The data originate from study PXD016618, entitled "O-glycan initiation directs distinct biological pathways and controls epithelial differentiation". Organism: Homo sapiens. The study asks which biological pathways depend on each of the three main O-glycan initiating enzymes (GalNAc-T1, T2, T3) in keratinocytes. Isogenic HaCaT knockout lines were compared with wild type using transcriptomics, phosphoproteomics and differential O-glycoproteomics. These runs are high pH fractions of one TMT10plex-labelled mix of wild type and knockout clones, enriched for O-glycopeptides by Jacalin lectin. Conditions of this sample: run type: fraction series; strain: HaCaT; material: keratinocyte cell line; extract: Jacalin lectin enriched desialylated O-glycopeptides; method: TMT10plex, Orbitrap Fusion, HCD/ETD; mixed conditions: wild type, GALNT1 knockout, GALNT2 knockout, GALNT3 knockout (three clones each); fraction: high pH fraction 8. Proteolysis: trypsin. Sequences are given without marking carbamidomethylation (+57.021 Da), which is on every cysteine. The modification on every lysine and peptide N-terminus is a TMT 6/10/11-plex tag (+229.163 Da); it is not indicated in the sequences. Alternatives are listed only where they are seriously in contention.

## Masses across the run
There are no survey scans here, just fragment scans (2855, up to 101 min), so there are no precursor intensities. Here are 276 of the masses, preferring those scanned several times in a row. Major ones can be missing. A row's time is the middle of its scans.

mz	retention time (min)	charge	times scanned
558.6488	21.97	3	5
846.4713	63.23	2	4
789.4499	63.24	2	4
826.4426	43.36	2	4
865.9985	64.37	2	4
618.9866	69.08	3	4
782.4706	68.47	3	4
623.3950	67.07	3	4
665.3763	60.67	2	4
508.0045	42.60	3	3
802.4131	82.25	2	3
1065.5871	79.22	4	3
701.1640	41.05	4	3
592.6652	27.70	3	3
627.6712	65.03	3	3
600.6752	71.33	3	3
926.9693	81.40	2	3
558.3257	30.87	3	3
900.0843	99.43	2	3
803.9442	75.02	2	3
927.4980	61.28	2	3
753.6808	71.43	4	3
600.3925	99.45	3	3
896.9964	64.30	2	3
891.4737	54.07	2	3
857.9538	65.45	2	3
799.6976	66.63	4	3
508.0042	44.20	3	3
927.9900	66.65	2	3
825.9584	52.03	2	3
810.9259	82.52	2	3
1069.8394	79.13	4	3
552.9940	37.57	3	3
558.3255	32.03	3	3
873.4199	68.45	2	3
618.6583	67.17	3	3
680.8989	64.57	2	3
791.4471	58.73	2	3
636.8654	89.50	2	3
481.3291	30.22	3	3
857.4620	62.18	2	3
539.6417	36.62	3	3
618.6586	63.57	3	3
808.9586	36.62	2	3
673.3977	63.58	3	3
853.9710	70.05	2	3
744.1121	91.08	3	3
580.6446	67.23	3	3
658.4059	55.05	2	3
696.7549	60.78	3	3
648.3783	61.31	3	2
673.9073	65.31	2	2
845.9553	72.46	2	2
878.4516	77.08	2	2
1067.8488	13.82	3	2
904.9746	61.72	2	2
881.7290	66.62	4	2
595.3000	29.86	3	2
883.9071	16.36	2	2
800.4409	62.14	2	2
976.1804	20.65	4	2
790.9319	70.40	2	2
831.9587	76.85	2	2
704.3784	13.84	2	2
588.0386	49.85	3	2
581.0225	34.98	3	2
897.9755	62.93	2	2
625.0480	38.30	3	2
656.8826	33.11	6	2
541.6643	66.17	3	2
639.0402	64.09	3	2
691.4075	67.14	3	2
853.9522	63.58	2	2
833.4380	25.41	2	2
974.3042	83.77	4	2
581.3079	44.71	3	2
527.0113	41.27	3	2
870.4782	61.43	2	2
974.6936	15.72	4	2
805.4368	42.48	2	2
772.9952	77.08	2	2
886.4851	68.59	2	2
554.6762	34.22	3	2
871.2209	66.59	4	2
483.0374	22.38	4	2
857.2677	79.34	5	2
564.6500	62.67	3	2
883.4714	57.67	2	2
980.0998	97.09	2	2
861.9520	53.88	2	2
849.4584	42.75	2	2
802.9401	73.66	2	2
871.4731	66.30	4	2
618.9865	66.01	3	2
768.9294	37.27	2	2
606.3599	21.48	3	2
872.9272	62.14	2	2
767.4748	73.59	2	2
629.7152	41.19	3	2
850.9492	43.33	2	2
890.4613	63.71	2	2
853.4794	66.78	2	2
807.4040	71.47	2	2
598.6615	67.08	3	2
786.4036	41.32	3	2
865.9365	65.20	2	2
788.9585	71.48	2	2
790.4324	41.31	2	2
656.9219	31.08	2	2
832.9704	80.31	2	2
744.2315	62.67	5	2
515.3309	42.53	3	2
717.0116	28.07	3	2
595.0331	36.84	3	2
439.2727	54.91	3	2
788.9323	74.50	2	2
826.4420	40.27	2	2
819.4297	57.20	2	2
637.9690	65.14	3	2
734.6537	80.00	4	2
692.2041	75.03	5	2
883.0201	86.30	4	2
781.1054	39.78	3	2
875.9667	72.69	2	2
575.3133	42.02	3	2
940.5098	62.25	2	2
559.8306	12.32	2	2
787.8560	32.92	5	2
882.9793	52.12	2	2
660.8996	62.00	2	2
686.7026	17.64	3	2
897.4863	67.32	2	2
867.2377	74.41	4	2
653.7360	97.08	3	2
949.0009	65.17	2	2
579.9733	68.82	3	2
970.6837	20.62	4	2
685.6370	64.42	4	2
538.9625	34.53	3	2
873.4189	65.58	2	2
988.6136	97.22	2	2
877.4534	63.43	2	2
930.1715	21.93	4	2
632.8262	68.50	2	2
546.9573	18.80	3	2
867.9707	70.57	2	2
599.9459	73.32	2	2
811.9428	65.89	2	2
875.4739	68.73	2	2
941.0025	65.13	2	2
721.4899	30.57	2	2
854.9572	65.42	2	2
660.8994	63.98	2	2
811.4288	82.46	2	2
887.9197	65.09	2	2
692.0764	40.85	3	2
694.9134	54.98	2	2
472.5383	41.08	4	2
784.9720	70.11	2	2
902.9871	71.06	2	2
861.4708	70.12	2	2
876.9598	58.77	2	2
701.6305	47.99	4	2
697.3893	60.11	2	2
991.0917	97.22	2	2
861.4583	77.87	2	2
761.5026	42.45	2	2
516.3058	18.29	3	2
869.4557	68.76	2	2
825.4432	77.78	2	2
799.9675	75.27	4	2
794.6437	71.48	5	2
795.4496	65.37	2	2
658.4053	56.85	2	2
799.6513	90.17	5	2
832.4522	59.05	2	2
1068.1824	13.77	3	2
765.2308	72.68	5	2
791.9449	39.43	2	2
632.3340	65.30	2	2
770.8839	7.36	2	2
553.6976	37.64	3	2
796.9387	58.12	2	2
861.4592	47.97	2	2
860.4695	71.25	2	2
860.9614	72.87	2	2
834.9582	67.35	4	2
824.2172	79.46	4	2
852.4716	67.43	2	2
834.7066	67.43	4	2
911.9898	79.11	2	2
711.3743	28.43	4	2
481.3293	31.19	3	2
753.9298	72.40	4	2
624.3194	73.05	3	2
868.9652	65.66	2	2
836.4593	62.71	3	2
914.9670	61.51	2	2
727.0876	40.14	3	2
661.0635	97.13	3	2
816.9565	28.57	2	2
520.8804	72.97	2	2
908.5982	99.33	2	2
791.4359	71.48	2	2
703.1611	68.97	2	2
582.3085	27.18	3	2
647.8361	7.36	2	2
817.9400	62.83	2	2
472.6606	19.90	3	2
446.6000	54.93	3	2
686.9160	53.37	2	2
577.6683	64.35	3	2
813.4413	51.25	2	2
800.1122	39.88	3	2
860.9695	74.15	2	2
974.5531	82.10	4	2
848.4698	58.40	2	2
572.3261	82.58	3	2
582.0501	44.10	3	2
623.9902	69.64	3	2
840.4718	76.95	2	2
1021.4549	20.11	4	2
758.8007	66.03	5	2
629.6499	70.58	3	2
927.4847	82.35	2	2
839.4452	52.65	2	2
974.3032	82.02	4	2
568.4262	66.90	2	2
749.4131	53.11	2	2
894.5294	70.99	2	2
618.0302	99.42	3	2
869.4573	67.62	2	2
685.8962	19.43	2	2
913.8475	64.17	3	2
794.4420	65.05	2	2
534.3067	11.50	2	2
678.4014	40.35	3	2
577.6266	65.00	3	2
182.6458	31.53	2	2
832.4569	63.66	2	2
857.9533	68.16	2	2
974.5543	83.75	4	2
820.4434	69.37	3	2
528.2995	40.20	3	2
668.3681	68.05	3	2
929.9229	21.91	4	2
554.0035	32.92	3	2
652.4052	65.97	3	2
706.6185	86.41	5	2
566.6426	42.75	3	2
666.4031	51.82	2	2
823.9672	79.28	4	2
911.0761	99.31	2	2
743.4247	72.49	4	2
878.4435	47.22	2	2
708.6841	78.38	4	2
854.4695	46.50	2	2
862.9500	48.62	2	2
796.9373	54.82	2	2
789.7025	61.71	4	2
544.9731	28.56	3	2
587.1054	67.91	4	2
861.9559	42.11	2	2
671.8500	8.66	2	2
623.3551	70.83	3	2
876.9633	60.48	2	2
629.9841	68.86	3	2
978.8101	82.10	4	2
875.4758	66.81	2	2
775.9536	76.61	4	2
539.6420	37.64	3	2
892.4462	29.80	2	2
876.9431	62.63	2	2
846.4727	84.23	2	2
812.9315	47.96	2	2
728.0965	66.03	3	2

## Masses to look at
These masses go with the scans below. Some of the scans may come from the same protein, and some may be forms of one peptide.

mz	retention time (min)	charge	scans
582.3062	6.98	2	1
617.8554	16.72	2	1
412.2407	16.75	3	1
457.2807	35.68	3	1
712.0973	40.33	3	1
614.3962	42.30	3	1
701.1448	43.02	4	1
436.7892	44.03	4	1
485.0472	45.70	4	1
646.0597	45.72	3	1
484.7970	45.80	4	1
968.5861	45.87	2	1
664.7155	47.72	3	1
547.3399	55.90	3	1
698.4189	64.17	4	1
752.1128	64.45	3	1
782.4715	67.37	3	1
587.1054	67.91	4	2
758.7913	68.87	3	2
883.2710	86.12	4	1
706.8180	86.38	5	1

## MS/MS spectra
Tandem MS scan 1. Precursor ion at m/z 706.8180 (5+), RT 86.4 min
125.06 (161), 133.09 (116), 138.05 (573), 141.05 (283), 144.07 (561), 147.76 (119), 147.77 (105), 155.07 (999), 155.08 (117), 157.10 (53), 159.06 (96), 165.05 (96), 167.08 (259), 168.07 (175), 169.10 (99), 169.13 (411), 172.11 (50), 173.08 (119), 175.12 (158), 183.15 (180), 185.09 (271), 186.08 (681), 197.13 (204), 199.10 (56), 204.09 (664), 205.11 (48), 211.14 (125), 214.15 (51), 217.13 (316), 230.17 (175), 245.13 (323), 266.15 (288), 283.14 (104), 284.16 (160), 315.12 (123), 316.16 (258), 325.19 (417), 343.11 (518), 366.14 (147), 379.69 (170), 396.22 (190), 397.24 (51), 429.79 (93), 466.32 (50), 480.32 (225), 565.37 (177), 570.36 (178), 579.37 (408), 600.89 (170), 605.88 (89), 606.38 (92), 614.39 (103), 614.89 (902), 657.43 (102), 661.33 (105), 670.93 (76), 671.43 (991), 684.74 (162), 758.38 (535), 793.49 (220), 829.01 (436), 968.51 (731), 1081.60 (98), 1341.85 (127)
Suggested sequence: IKGTTPTALPFAPVQAPSVILPLPGQSVDR with an M+1 precursor
Est. probability: 0.90
Protein: Inter-alpha-trypsin inhibitor heavy chain H4 (ITIH4, Q3T052, Bos taurus), a common contaminant
Marked peaks: 175.12 y1 | 661.33 y6 | 758.38 y7 | 379.69 y7++ | 968.51 y9 | 1081.60 y10 | 429.79 b4++ | 480.32 b5++ | 579.37 b7++ | 614.89 b8++ | 1341.85 b9 | 671.43 b9++ | 793.49 b11++ | 829.01 b12++ | 570.36 b7-H2O++ | 605.88 b8-H2O++ | 266.15 int(PSV-H2O) | 283.14 int(PGQ) | 284.16 int(PSV) | 316.16 int(PFA) | 325.19 int(PVQ) | 396.22 int(APVQ) | 397.24 int(PSVI) | 230.17 cleaved tag | 606.38 b8-H2O++ M+1

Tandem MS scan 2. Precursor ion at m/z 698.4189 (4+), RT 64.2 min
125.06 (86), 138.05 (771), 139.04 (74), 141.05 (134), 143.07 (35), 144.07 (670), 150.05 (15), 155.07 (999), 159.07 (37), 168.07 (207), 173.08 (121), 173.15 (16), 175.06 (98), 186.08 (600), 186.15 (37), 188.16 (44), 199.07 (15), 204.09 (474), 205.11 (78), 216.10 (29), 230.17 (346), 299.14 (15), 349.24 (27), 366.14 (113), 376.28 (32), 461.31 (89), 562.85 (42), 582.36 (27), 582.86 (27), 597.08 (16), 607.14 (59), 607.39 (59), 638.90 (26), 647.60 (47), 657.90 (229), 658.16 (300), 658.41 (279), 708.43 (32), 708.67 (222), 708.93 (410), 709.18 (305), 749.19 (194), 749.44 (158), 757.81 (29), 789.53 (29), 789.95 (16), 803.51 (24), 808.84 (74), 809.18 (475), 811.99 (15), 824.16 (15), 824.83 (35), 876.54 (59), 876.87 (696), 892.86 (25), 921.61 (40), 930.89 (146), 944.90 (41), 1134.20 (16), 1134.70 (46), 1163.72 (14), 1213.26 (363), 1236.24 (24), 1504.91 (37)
Suggested sequence: not identified

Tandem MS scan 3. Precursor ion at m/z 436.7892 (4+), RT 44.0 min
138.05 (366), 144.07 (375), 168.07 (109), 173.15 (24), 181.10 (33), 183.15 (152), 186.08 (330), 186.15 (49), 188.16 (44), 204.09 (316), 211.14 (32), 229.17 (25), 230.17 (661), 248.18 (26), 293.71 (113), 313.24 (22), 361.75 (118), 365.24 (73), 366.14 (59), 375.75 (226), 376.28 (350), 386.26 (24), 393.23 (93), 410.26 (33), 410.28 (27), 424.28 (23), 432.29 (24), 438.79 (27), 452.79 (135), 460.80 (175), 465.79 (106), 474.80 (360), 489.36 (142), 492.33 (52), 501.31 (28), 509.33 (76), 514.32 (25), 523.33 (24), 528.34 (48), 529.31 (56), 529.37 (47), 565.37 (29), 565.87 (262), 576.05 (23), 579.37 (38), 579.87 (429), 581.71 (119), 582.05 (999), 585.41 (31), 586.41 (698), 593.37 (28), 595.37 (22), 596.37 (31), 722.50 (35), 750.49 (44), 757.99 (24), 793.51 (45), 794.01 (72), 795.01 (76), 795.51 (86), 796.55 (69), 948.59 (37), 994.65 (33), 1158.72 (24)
Suggested sequence: YKPTPIPIK
Est. probability: 0.99
Protein: Desmoglein-2 (DSG2, Q14126)
Marked peaks: 376.28 y1 | 489.36 y2 | 586.41 y3 | 293.71 y3++ | 796.55 y5 | 994.65 y7 | 393.23 b1 | 750.49 b2 | 375.75 b2++ | 424.28 b3++ | 948.59 b4 | 474.80 b4++ | 523.33 b5++ | 1158.72 b6 | 579.87 b6++ | 465.79 b4-H2O++ | 514.32 b5-H2O++ | 365.24 a1 | 722.50 a2 | 582.05 p+++ | 230.17 cleaved tag

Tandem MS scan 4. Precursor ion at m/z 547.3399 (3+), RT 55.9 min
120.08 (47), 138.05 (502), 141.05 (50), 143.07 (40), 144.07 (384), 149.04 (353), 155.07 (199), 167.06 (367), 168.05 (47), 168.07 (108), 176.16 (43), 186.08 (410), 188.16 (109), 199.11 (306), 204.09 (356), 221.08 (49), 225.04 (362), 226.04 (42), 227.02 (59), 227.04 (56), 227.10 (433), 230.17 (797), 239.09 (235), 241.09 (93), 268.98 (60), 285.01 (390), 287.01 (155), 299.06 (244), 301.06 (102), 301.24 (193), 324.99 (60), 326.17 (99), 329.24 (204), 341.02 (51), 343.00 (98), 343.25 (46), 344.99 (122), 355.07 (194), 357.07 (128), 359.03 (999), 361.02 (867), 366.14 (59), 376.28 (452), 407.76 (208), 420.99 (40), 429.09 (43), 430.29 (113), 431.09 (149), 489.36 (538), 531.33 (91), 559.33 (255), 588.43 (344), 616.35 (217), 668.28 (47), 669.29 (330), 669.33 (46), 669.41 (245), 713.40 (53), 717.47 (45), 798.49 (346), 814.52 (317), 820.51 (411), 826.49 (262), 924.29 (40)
Suggested sequence: VTEGPIPEVLK
Est. probability: 0.99
Protein: Cathepsin D (CTSD, P07339)
Marked peaks: 376.28 y1 | 489.36 y2 | 588.43 y3 | 717.47 y4 | 814.52 y5 | 407.76 y5++ | 329.24 b1 | 430.29 b2 | 559.33 b3 | 616.35 b4 | 713.40 b5 | 826.49 b6 | 301.24 a1 | 531.33 a3 | 798.49 a6 | 820.51 p++ | 326.17 int(PEV) | 230.17 cleaved tag

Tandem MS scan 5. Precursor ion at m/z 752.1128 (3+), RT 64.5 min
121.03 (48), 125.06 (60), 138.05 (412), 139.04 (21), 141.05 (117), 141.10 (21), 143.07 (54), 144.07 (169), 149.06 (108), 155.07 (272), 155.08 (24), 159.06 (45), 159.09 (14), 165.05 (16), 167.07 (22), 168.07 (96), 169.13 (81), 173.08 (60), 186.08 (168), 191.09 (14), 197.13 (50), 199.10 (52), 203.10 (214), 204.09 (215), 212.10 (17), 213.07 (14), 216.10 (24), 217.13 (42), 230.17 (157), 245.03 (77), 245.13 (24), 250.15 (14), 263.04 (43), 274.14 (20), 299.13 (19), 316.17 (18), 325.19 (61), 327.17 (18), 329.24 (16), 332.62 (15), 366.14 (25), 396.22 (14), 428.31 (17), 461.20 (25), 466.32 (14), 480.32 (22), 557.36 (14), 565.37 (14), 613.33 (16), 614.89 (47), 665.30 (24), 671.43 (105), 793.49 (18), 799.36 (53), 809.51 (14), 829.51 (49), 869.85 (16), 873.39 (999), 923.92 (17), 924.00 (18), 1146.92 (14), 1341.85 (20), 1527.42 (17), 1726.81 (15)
Suggested sequence: IKGTTPTALPFAPVQAPS
Est. probability: 0.85
Alternatives: something unlisted, probability 0.15
Protein: Inter-alpha-trypsin inhibitor heavy chain H4 (ITIH4, Q3T052, Bos taurus), a common contaminant
Marked peaks: 203.10 y2 | 274.14 y3 | 480.32 b5++ | 614.89 b8++ | 1341.85 b9 | 671.43 b9++ | 793.49 b11++ | 230.17 cleaved tag

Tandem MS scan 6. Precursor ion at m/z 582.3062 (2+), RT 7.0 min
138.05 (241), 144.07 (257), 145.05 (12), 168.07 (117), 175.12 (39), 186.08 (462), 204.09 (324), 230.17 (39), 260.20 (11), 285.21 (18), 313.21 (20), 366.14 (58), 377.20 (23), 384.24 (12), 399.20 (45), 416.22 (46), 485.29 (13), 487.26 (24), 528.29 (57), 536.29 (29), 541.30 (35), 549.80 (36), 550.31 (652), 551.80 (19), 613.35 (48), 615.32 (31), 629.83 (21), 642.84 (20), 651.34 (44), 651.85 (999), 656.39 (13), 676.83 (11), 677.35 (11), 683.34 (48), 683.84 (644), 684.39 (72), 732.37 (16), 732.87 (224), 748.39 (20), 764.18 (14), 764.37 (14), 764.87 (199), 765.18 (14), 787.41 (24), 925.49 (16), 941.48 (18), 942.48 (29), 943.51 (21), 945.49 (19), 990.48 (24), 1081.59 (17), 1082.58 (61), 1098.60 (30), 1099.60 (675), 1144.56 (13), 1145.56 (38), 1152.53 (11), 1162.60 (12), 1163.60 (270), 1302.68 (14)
Suggested sequence: M(ox)ATQAPGSR
Est. probability: 0.80
Alternatives: something unlisted, probability 0.20
Protein: Ephrin-B1 (EFNB1, P98172), if the peptide is right
Marked peaks: 175.12 y1 | 416.22 y4 | 487.26 y5 | 615.32 y6 | 787.41 y8 | 377.20 b1 | 677.35 b4 | 748.39 b5 | 399.20 y4-NH3 | 384.24 b2-CH4SO | 485.29 b3-CH4SO | 613.35 b4-CH4SO | 684.39 b5-CH4SO | 925.49 b8-CH4SO | 550.31 p-CH4SO++ | 1163.60 p | 230.17 cleaved tag

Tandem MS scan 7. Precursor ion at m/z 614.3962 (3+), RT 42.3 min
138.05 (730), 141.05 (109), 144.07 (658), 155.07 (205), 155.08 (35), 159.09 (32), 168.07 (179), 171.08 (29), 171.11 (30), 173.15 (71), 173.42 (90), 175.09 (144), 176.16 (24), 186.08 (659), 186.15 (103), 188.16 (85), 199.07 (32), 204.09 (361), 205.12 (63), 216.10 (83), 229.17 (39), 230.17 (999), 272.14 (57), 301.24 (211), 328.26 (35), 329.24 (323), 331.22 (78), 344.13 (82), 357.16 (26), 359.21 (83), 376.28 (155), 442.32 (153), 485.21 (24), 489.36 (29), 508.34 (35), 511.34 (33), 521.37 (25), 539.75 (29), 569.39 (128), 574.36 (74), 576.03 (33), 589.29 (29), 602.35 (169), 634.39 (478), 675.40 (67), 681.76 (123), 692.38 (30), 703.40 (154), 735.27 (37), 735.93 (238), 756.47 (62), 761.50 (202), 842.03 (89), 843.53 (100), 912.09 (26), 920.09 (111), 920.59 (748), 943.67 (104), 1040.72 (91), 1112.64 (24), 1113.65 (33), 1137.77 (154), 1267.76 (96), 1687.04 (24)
Suggested sequence: VLCTPPPKIK with an M+1 precursor
Est. probability: 0.99
Protein: Membrane cofactor protein (CD46, P15529)
Marked peaks: 376.28 y1 | 489.36 y2 | 943.67 y4 | 1040.72 y5 | 1137.77 y6 | 569.39 y6++ | 756.47 y9++ | 329.24 b1 | 442.32 b2 | 602.35 b3 | 703.40 b4 | 301.24 a1 | 574.36 a3 | 675.40 a4 | 920.59 p++ | 230.17 cleaved tag

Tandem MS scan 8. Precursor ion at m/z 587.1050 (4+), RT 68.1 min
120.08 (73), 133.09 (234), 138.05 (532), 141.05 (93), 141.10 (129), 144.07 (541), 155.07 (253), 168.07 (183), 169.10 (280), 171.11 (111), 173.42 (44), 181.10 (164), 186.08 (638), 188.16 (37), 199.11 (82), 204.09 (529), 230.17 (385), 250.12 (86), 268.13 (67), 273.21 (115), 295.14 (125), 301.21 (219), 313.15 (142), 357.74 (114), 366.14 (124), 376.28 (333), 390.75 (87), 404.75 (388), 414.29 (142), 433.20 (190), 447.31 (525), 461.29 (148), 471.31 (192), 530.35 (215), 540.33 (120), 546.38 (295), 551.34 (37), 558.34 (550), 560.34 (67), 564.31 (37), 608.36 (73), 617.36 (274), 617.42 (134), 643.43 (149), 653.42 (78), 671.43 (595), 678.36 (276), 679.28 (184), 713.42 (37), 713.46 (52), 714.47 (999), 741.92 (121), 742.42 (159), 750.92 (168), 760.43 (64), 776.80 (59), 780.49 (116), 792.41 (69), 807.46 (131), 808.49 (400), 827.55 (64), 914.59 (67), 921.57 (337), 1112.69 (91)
Suggested sequence: ALGSLHLPTNPTSLPAVAK
Est. probability: 0.99
Protein: Lysosomal Pro-X carboxypeptidase (PRCP, P42785)
Marked peaks: 376.28 y1 | 447.31 y2 | 546.38 y3 | 617.42 y4 | 714.47 y5 | 357.74 y5++ | 827.55 y6 | 914.59 y7 | 1112.69 y9 | 301.21 b1 | 414.29 b2 | 471.31 b3 | 558.34 b4 | 671.43 b5 | 808.49 b6 | 404.75 b6++ | 921.57 b7 | 461.29 b7++ | 560.34 b9++ | 617.36 b10++ | 540.33 b4-H2O | 653.42 b5-H2O | 551.34 b9-H2O++ | 608.36 b10-H2O++ | 750.92 b13-H2O++ | 807.46 b14-H2O++ | 273.21 a1 | 530.35 a4 | 643.43 a5 | 780.49 a6 | 141.10 int(PA-CO) | 169.10 int(PA) | 171.11 int(LG) | 181.10 int(PT-H2O) | 199.11 int(PT) | 295.14 int(PTN-H2O) | 313.15 int(PTN) | 230.17 cleaved tag

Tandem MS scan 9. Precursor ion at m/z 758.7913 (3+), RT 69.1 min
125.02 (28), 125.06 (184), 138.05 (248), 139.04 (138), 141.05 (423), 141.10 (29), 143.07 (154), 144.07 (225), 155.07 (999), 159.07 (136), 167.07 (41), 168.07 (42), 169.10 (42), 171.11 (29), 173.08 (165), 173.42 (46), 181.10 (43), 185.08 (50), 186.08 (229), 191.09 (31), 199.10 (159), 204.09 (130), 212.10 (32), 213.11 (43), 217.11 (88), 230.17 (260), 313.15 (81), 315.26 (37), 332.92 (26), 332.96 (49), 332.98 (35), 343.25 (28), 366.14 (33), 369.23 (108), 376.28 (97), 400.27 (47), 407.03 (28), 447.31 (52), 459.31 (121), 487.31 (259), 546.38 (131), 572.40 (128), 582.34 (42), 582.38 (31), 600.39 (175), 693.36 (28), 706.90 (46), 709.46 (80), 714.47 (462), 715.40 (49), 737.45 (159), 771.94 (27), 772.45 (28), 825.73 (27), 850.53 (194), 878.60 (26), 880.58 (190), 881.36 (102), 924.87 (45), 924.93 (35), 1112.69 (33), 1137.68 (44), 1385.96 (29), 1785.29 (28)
Relative to scan 8, the neutral mass is about 71.04 Da lighter. The peaks in common include that scan's y1, y2, y3, y5 and y9. Moved by the same mass: scan 8's b2 to 343.25 (b1 here), b3 to 400.27 (b2 here), b4 to 487.31 (b3 here), b5 to 600.39 (b4 here), b6 to 737.45 (b5 here).
Suggested sequence: LGSLHLPTNPTSLPAVAK
Est. probability: 0.99
Protein: Lysosomal Pro-X carboxypeptidase (PRCP, P42785)
Marked peaks: 376.28 y1 | 447.31 y2 | 546.38 y3 | 714.47 y5 | 1112.69 y9 | 343.25 b1 | 400.27 b2 | 487.31 b3 | 600.39 b4 | 737.45 b5 | 369.23 b5++ | 850.53 b6 | 582.38 b4-H2O | 715.40 b12-H2O++ | 771.94 b13-H2O++ | 315.26 a1 | 459.31 a3 | 572.40 a4 | 709.46 a5 | 1137.68 p++ | 313.15 int(PTN) | 230.17 cleaved tag | 772.45 b13-H2O++ M+1

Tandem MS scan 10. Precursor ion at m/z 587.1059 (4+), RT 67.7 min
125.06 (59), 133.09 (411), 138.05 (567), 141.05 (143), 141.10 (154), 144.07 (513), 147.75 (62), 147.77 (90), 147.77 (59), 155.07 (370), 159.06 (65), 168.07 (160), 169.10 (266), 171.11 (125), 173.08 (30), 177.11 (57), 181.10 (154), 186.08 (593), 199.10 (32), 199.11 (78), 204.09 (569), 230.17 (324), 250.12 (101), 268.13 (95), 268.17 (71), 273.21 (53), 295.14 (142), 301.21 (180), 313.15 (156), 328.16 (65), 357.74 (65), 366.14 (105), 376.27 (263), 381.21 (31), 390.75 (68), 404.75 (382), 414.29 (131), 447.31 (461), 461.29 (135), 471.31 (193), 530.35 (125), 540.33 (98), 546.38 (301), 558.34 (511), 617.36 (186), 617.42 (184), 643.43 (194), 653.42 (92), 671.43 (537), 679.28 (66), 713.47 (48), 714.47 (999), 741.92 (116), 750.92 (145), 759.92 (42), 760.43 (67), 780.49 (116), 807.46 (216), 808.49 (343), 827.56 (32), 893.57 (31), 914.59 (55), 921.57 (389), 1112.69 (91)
Same precursor as scan 8 and at about the same time. Recurring here: that scan's y2, y3, y4, y5, y5++, y6, y7 and y9.
Suggested sequence: ALGSLHLPTNPTSLPAVAK
Est. probability: 0.99
Protein: Lysosomal Pro-X carboxypeptidase (PRCP, P42785)
Marked peaks: 376.27 y1 | 447.31 y2 | 546.38 y3 | 617.42 y4 | 714.47 y5 | 357.74 y5++ | 827.56 y6 | 914.59 y7 | 1112.69 y9 | 301.21 b1 | 414.29 b2 | 471.31 b3 | 558.34 b4 | 671.43 b5 | 808.49 b6 | 404.75 b6++ | 921.57 b7 | 461.29 b7++ | 617.36 b10++ | 759.92 b13++ | 540.33 b4-H2O | 653.42 b5-H2O | 750.92 b13-H2O++ | 807.46 b14-H2O++ | 273.21 a1 | 530.35 a4 | 643.43 a5 | 780.49 a6 | 893.57 a7 | 141.10 int(PA-CO) | 169.10 int(PA) | 171.11 int(LG) | 181.10 int(PT-H2O) | 199.11 int(PT) | 268.17 int(PAV) | 295.14 int(PTN-H2O) | 313.15 int(PTN) | 230.17 cleaved tag | 760.43 b13++ M+1

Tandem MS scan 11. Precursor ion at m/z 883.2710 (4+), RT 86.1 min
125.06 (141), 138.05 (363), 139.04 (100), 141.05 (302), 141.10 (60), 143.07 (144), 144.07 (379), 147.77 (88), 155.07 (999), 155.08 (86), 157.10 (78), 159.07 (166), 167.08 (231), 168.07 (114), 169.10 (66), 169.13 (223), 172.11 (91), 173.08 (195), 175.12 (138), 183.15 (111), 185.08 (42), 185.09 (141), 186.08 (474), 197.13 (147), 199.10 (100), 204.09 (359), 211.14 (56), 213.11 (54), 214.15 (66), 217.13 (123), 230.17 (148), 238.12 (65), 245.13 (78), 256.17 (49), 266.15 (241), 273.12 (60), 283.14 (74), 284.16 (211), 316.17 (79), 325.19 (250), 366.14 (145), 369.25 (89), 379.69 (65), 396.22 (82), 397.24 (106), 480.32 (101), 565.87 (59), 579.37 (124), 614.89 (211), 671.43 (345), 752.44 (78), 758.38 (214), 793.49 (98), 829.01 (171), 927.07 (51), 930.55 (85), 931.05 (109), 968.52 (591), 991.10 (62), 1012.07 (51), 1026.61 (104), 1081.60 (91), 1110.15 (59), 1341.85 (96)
Suggested sequence: IKGTTPTALPFAPVQAPSVILPLPGQSVDR with an M+1 precursor
Est. probability: 0.90
Protein: Inter-alpha-trypsin inhibitor heavy chain H4 (ITIH4, Q3T052, Bos taurus), a common contaminant
Marked peaks: 175.12 y1 | 758.38 y7 | 379.69 y7++ | 968.52 y9 | 1081.60 y10 | 480.32 b5++ | 579.37 b7++ | 614.89 b8++ | 1341.85 b9 | 671.43 b9++ | 793.49 b11++ | 829.01 b12++ | 927.07 b14++ | 991.10 b15++ | 1026.61 b16++ | 273.12 y2-NH3 | 1110.15 b18-NH3++ | 266.15 int(PSV-H2O) | 283.14 int(PGQ) | 284.16 int(PSV) | 316.17 int(PFA) | 325.19 int(PVQ) | 396.22 int(APVQ) | 397.24 int(PSVI) | 230.17 cleaved tag

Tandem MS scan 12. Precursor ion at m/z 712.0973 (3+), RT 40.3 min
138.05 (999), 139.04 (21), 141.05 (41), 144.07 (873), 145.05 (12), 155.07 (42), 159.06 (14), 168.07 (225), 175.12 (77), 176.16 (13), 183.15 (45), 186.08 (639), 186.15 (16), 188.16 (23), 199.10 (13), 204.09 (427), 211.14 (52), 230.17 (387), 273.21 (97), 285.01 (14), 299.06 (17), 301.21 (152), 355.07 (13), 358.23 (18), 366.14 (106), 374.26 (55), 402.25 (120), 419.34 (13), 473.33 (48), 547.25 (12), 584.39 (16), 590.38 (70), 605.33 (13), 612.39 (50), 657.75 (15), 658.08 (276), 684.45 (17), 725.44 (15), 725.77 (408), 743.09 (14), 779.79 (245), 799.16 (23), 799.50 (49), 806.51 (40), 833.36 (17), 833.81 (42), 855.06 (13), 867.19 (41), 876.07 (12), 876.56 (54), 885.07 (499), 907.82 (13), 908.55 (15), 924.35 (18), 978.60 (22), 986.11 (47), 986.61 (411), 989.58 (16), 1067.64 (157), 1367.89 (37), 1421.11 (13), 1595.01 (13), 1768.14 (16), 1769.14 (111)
Suggested sequence: unknown

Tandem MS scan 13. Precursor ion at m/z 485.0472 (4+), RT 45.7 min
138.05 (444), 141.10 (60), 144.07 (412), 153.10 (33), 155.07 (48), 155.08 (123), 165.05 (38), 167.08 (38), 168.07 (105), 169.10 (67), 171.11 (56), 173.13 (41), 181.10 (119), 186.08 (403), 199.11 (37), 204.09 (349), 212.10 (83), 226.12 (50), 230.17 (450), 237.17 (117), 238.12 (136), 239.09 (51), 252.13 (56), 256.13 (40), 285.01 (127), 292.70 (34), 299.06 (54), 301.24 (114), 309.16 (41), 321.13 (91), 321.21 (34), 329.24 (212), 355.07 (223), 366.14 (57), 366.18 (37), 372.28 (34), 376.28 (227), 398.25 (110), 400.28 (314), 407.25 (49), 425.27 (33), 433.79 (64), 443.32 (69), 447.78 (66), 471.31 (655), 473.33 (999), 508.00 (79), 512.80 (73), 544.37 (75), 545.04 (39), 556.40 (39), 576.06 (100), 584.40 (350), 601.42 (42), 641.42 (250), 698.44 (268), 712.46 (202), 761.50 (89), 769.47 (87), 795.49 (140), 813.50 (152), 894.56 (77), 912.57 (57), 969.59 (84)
Suggested sequence: VAALQTVGPTAGPAPK with an M+1 precursor
Est. probability: 0.99
Protein: Uncharacterized protein KIAA2013 (KIAA2013, Q8IYS2)
Marked peaks: 376.28 y1 | 473.33 y2 | 237.17 y2++ | 544.37 y3 | 641.42 y4 | 321.21 y4++ | 698.44 y5 | 769.47 y6 | 512.80 y9++ | 329.24 b1 | 400.28 b2 | 471.31 b3 | 584.40 b4 | 712.46 b5 | 813.50 b6 | 912.57 b7 | 969.59 b8 | 795.49 b6-H2O | 894.56 b7-H2O | 301.24 a1 | 372.28 a2 | 443.32 a3 | 556.40 a4 | 141.10 int(PA-CO) | 155.08 int(GP) | 169.10 int(PA) | 171.11 int(PT-CO) | 181.10 int(PT-H2O) | 199.11 int(PT) | 226.12 int(AGP) | 238.12 int(GPT-H2O) | 256.13 int(GPT) | 230.17 cleaved tag

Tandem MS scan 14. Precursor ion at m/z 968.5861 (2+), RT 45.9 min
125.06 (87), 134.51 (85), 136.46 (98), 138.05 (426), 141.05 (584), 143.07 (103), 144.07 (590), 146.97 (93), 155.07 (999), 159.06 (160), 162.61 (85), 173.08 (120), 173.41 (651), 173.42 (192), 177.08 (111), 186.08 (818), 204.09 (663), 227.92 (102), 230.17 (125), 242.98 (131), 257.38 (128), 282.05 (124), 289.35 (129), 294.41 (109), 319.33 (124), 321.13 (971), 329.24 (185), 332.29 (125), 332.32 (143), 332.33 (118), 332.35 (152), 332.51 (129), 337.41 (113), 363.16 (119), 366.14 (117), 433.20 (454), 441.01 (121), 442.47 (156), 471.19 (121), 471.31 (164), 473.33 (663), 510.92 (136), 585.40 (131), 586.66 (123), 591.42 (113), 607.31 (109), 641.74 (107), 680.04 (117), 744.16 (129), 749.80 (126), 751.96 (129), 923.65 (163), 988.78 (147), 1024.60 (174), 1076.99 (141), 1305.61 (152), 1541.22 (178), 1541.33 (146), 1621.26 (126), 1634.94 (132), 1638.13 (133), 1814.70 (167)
Suggested sequence: VAALQTVGPTAGPAPK
Est. probability: 0.90
Protein: Uncharacterized protein KIAA2013 (KIAA2013, Q8IYS2)
Marked peaks: 473.33 y2 | 1024.60 y9 | 329.24 b1 | 471.31 b3 | 230.17 cleaved tag

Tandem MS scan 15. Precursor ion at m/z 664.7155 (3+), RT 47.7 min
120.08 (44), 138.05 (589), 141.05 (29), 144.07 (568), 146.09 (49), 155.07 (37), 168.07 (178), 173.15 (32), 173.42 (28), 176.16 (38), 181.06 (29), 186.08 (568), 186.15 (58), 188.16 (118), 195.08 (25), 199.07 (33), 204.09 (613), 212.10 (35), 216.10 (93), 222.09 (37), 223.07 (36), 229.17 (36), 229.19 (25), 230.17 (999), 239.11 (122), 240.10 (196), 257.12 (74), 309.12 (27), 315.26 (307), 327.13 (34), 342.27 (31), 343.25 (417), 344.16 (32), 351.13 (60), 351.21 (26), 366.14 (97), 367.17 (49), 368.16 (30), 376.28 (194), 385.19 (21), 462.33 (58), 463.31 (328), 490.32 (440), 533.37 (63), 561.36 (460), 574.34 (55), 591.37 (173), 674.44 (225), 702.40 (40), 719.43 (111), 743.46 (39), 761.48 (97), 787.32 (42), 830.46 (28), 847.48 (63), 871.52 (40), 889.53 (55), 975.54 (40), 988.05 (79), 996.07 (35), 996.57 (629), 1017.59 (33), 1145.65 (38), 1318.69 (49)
Suggested sequence: IFAISQQQQQQSK
Est. probability: 0.99
Protein: Dermatan-sulfate epimerase (DSE, Q9UL01)
Marked peaks: 376.28 y1 | 463.31 y2 | 591.37 y3 | 719.43 y4 | 847.48 y5 | 975.54 y6 | 1318.69 y9 | 343.25 b1 | 490.32 b2 | 561.36 b3 | 674.44 b4 | 761.48 b5 | 889.53 b6 | 1017.59 b7 | 1145.65 b8 | 574.34 y3-NH3 | 702.40 y4-NH3 | 351.21 y4-H2O++ | 830.46 y5-NH3 | 743.46 b5-H2O | 871.52 b6-H2O | 315.26 a1 | 462.33 a2 | 533.37 a3 | 996.57 p++ | 344.16 int(SQQ) | 385.19 int(QQQ) | 120.08 immonium F | 230.17 cleaved tag

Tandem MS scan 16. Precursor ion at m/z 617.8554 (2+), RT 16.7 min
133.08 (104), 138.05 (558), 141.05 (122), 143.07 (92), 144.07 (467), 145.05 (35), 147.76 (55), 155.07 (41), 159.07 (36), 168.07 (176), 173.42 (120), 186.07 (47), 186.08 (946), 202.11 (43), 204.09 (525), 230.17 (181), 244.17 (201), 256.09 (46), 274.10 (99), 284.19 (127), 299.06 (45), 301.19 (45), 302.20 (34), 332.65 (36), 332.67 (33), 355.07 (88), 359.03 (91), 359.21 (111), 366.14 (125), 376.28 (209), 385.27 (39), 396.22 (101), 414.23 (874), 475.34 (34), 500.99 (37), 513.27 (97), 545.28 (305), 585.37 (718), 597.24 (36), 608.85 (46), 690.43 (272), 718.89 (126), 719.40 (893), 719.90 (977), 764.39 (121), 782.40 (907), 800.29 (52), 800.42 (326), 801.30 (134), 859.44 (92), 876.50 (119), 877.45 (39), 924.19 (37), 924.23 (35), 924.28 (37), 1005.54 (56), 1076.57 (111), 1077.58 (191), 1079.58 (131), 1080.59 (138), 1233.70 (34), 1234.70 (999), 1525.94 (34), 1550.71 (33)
Suggested sequence: EADNTVK
Est. probability: 0.90
Protein: Ephrin-B1 (EFNB1, P98172)
Marked peaks: 376.28 y1 | 475.34 y2 | 690.43 y4 | 876.50 y6 | 359.21 b1 | 545.28 b3 | 859.44 b6 | 608.85 p-H2O++ | 1234.70 p | 230.17 cleaved tag

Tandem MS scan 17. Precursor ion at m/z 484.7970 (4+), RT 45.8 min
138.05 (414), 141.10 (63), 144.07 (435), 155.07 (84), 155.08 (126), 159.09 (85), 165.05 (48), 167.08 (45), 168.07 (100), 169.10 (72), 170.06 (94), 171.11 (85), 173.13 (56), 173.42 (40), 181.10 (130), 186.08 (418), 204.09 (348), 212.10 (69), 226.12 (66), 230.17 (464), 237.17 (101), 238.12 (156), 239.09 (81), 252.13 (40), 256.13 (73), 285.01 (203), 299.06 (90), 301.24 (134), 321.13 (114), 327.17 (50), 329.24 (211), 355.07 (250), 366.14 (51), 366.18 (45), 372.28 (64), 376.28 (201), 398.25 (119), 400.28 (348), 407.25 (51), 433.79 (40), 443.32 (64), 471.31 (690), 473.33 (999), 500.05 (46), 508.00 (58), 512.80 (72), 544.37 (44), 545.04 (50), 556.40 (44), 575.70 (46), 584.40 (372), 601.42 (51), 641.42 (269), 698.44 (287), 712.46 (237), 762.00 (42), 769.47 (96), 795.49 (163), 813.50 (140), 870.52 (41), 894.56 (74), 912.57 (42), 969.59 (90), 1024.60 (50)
Same neutral mass as scan 14, in a different charge state and at about the same time. Recurring here: scan 14's b1, b3, y2 and y9.
Suggested sequence: VAALQTVGPTAGPAPK
Est. probability: 0.99
Protein: Uncharacterized protein KIAA2013 (KIAA2013, Q8IYS2)
Marked peaks: 376.28 y1 | 473.33 y2 | 237.17 y2++ | 544.37 y3 | 641.42 y4 | 698.44 y5 | 769.47 y6 | 870.52 y7 | 1024.60 y9 | 512.80 y9++ | 329.24 b1 | 400.28 b2 | 471.31 b3 | 584.40 b4 | 712.46 b5 | 813.50 b6 | 912.57 b7 | 969.59 b8 | 795.49 b6-H2O | 894.56 b7-H2O | 301.24 a1 | 372.28 a2 | 443.32 a3 | 556.40 a4 | 141.10 int(PA-CO) | 155.08 int(GP) | 169.10 int(PA) | 226.12 int(AGP) | 238.12 int(GPT-H2O) | 256.13 int(GPT) | 327.17 int(GPTA) | 230.17 cleaved tag

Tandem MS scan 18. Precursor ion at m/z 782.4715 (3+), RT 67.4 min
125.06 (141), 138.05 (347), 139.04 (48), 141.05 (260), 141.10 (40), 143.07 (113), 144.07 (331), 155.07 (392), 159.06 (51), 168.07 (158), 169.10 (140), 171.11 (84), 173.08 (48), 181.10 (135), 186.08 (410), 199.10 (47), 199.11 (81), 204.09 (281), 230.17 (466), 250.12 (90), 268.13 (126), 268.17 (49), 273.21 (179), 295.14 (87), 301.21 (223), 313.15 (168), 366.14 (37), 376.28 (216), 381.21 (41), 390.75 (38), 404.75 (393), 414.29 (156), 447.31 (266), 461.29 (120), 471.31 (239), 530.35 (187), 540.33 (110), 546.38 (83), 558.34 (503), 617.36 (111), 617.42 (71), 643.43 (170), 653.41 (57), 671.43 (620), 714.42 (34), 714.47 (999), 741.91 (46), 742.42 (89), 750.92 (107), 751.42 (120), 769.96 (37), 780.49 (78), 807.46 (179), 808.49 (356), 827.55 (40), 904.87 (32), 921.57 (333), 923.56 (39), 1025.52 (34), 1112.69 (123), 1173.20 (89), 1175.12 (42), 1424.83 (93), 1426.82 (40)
The same neutral mass as scan 8, at another charge. The peaks in common include that scan's b10++, y1, y2, y3, y4, y5, y6 and y9.
Suggested sequence: ALGSLHLPTNPTSLPAVAK
Est. probability: 0.99
Protein: Lysosomal Pro-X carboxypeptidase (PRCP, P42785)
Marked peaks: 376.28 y1 | 447.31 y2 | 546.38 y3 | 617.42 y4 | 714.47 y5 | 827.55 y6 | 1112.69 y9 | 1424.83 y12 | 301.21 b1 | 414.29 b2 | 471.31 b3 | 558.34 b4 | 671.43 b5 | 808.49 b6 | 404.75 b6++ | 921.57 b7 | 461.29 b7++ | 617.36 b10++ | 540.33 b4-H2O | 653.41 b5-H2O | 750.92 b13-H2O++ | 807.46 b14-H2O++ | 273.21 a1 | 530.35 a4 | 643.43 a5 | 780.49 a6 | 1173.20 p++ | 141.10 int(PA-CO) | 169.10 int(PA) | 171.11 int(LG) | 181.10 int(PT-H2O) | 199.11 int(PT) | 268.17 int(PAV) | 295.14 int(PTN-H2O) | 313.15 int(PTN) | 230.17 cleaved tag | 751.42 b13-H2O++ M+1

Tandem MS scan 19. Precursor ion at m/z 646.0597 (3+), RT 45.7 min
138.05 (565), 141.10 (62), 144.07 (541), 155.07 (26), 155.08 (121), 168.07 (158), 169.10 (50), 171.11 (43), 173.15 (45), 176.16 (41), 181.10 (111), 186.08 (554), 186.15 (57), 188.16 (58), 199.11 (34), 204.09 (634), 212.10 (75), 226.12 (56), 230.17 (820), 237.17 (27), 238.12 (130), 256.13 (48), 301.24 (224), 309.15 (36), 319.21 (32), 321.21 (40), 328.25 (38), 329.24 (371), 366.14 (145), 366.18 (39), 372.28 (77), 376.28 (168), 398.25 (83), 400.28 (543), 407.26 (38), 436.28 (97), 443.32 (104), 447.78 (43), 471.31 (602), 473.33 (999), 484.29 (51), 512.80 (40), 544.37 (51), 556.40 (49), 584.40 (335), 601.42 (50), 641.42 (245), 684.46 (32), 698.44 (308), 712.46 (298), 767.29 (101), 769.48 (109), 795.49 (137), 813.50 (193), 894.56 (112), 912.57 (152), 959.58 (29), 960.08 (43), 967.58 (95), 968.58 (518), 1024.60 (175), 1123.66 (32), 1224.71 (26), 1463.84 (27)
Same neutral mass as scan 14, in a different charge state and at about the same time. Recurring here: scan 14's b1, b3, y2 and y9.
Suggested sequence: VAALQTVGPTAGPAPK
Est. probability: 0.99
Protein: Uncharacterized protein KIAA2013 (KIAA2013, Q8IYS2)
Marked peaks: 376.28 y1 | 473.33 y2 | 237.17 y2++ | 544.37 y3 | 641.42 y4 | 321.21 y4++ | 698.44 y5 | 769.48 y6 | 967.58 y8 | 484.29 y8++ | 1024.60 y9 | 512.80 y9++ | 1123.66 y10 | 1224.71 y11 | 329.24 b1 | 400.28 b2 | 471.31 b3 | 584.40 b4 | 712.46 b5 | 813.50 b6 | 912.57 b7 | 1463.84 b14 | 795.49 b6-H2O | 894.56 b7-H2O | 301.24 a1 | 372.28 a2 | 443.32 a3 | 556.40 a4 | 684.46 a5 | 968.58 p++ | 141.10 int(PA-CO) | 155.08 int(GP) | 169.10 int(PA) | 171.11 int(PT-CO) | 181.10 int(PT-H2O) | 199.11 int(PT) | 226.12 int(AGP) | 238.12 int(GPT-H2O) | 256.13 int(GPT) | 230.17 cleaved tag

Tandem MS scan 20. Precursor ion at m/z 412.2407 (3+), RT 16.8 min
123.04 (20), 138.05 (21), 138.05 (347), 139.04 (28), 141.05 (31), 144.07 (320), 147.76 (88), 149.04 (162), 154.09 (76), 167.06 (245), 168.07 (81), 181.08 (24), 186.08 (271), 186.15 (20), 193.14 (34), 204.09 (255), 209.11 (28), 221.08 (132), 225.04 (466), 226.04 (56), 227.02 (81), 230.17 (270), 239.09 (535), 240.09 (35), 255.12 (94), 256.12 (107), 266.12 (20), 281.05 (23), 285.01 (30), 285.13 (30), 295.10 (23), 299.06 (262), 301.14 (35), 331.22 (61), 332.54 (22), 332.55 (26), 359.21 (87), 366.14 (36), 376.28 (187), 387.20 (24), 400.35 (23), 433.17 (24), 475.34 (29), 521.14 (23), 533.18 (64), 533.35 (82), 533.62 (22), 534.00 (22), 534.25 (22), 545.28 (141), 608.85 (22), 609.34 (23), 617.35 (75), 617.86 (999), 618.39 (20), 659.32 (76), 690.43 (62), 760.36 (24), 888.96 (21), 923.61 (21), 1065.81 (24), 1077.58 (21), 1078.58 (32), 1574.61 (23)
The same neutral mass as scan 16, in a different charge state and at about the same time. The peaks in common include that scan's b1, b3, y1, y2 and y4.
Suggested sequence: EADNTVK
Est. probability: 0.90
Protein: Ephrin-B1 (EFNB1, P98172)
Marked peaks: 376.28 y1 | 475.34 y2 | 690.43 y4 | 359.21 b1 | 545.28 b3 | 659.32 b4 | 760.36 b5 | 331.22 a1 | 617.86 p++ | 230.17 cleaved tag

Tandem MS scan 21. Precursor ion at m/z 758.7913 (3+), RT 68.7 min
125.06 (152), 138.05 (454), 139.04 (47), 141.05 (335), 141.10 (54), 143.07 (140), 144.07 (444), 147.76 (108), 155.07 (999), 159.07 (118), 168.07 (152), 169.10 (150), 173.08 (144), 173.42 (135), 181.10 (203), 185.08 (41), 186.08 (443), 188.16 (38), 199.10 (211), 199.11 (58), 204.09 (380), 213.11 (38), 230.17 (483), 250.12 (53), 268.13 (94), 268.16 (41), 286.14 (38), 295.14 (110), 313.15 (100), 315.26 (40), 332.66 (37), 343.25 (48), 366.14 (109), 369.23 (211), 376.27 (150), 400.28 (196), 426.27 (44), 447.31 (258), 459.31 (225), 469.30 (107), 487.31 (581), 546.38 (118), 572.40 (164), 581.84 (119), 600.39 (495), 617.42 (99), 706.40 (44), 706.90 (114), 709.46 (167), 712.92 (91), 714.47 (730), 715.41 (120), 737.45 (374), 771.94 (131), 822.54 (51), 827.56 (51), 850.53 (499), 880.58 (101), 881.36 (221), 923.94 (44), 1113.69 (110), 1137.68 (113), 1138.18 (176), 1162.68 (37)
Same precursor as scan 9 and at about the same time. The peaks in common include that scan's b4, b5, b5++, b6, y1, y2, y3 and y5.
Suggested sequence: LGSLHLPTNPTSLPAVAK
Est. probability: 0.99
Protein: Lysosomal Pro-X carboxypeptidase (PRCP, P42785)
Marked peaks: 376.27 y1 | 447.31 y2 | 546.38 y3 | 617.42 y4 | 714.47 y5 | 827.56 y6 | 712.92 y12++ | 343.25 b1 | 400.28 b2 | 487.31 b3 | 600.39 b4 | 737.45 b5 | 369.23 b5++ | 850.53 b6 | 1162.68 b9 | 581.84 b9++ | 469.30 b3-H2O | 715.41 b12-H2O++ | 771.94 b13-H2O++ | 315.26 a1 | 459.31 a3 | 572.40 a4 | 709.46 a5 | 822.54 a6 | 1137.68 p++ | 268.13 int(PTS-H2O) | 268.16 int(PAV) | 286.14 int(PTS) | 295.14 int(PTN-H2O) | 313.15 int(PTN) | 230.17 cleaved tag | 1138.18 p++ M+1

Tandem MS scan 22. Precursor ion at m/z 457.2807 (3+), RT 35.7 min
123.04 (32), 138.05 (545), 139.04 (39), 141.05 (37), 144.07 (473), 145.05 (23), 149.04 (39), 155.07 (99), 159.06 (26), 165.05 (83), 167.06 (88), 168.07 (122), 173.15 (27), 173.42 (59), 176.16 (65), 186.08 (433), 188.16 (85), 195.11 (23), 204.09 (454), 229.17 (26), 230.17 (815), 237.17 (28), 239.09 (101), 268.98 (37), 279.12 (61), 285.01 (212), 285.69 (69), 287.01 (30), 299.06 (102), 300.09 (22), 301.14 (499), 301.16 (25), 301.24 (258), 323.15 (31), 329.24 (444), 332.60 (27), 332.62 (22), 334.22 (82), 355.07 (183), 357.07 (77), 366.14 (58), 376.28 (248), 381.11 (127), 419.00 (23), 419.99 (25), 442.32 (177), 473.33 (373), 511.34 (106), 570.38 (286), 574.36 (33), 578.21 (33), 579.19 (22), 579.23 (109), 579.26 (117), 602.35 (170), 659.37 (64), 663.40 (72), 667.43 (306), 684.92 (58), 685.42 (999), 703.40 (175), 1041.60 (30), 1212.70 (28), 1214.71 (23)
Suggested sequence: VLCTPPPK
Est. probability: 0.99
Protein: Membrane cofactor protein (CD46, P15529)
Marked peaks: 376.28 y1 | 473.33 y2 | 237.17 y2++ | 570.38 y3 | 285.69 y3++ | 667.43 y4 | 334.22 y4++ | 1041.60 y7 | 329.24 b1 | 442.32 b2 | 602.35 b3 | 703.40 b4 | 301.24 a1 | 574.36 a3 | 685.42 p++ | 230.17 cleaved tag

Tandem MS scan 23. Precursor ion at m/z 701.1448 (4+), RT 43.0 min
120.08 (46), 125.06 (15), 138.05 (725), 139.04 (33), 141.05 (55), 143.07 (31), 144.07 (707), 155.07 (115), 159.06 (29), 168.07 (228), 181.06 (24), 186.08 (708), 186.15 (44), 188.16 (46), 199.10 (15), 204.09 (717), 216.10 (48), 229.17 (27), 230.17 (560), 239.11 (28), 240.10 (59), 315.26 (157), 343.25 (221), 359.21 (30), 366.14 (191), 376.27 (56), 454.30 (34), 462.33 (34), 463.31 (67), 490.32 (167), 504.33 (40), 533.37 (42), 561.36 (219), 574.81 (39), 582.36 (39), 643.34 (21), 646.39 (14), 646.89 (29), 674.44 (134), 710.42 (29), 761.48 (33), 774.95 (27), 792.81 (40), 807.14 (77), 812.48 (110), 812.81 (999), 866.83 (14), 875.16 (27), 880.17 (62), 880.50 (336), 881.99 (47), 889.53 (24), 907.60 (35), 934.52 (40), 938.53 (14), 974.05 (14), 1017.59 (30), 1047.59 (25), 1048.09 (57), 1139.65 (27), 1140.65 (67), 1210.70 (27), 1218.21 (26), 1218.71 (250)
Suggested sequence: IFAISQQQQQQSKSK plus O-linked sugar of composition HexNAc1Hex1 (+365.132 Da), site not determined
Est. probability: 0.90
Protein: Dermatan-sulfate epimerase (DSE, Q9UL01)
Marked peaks: 376.27 y1 | 463.31 y2 | 907.60 y4 | 454.30 y4++ | 582.36 y6++ | 646.39 y7++ | 710.42 y8++ | 881.99 y11++ | 938.53 y12++ | 974.05 y13++ | 1047.59 y14++ | 343.25 b1 | 490.32 b2 | 561.36 b3 | 674.44 b4 | 761.48 b5 | 889.53 b6 | 1017.59 b7 | 315.26 a1 | 462.33 a2 | 533.37 a3 | 138.05 ox HexNAc fragment | 144.07 ox HexNAc fragment | 168.07 ox HexNAc-2H2O | 186.08 ox HexNAc-H2O | 204.09 ox HexNAc | 366.14 ox HexHexNAc | 812.81 Y0+++ | 880.50 Y1+++ | 1218.71 Y0++ | 934.52 p+++ | 216.10 int(SQ) | 120.08 immonium F | 230.17 cleaved tag | 1048.09 y14++ M+1

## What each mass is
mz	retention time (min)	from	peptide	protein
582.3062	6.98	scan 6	M(ox)ATQAPGSR (uncertain)	EFNB1, if the peptide is right
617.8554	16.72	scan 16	EADNTVK	EFNB1
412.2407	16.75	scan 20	EADNTVK	EFNB1
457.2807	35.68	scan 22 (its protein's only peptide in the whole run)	VLCTPPPK	CD46 (rests on one peptide)
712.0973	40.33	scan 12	unlabelled	-
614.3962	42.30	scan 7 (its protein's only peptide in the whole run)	VLCTPPPKIK with an M+1 precursor	CD46 (rests on one peptide)
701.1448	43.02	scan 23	IFAISQQQQQQSKSK + O-linked sugar of composition HexNAc1Hex1 (+365.132 Da) (site open)	DSE
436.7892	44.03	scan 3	YKPTPIPIK	DSG2
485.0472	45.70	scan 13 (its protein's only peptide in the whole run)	VAALQTVGPTAGPAPK with an M+1 precursor	KIAA2013 (rests on one peptide)
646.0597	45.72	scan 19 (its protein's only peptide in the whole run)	VAALQTVGPTAGPAPK	KIAA2013 (rests on one peptide)
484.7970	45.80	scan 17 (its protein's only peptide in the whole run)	VAALQTVGPTAGPAPK	KIAA2013 (rests on one peptide)
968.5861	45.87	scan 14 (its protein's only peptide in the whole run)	VAALQTVGPTAGPAPK	KIAA2013 (rests on one peptide)
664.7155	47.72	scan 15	IFAISQQQQQQSK	DSE
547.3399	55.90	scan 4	VTEGPIPEVLK	CTSD
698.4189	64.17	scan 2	unlabelled	-
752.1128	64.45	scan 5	IKGTTPTALPFAPVQAPS	ITIH4 of Bos taurus, a contaminant
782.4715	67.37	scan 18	ALGSLHLPTNPTSLPAVAK	PRCP
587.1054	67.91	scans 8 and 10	ALGSLHLPTNPTSLPAVAK	PRCP
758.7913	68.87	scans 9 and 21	LGSLHLPTNPTSLPAVAK	PRCP
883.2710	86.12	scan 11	IKGTTPTALPFAPVQAPSVILPLPGQSVDR with an M+1 precursor	ITIH4 of Bos taurus, a contaminant
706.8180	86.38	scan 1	IKGTTPTALPFAPVQAPSVILPLPGQSVDR with an M+1 precursor	ITIH4 of Bos taurus, a contaminant

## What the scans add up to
- Scans 1, 5 and 11: 2 peptides of Inter-alpha-trypsin inhibitor heavy chain H4 (ITIH4, Q3T052, Bos taurus), a common contaminant. These scans cover residues 702-731 of its 916 residues.
- Scans 7 and 22: 2 peptides of Membrane cofactor protein (CD46, P15529). These scans cover residues 160-169 of its 392 residues.
- Scans 8, 9, 10, 18 and 21: 2 peptides of Lysosomal Pro-X carboxypeptidase (PRCP, P42785). These scans cover residues 28-46 of its 496 residues.
- Scans 15 and 23: 2 peptides of Dermatan-sulfate epimerase (DSE, Q9UL01). These scans cover residues 793-807 of its 958 residues.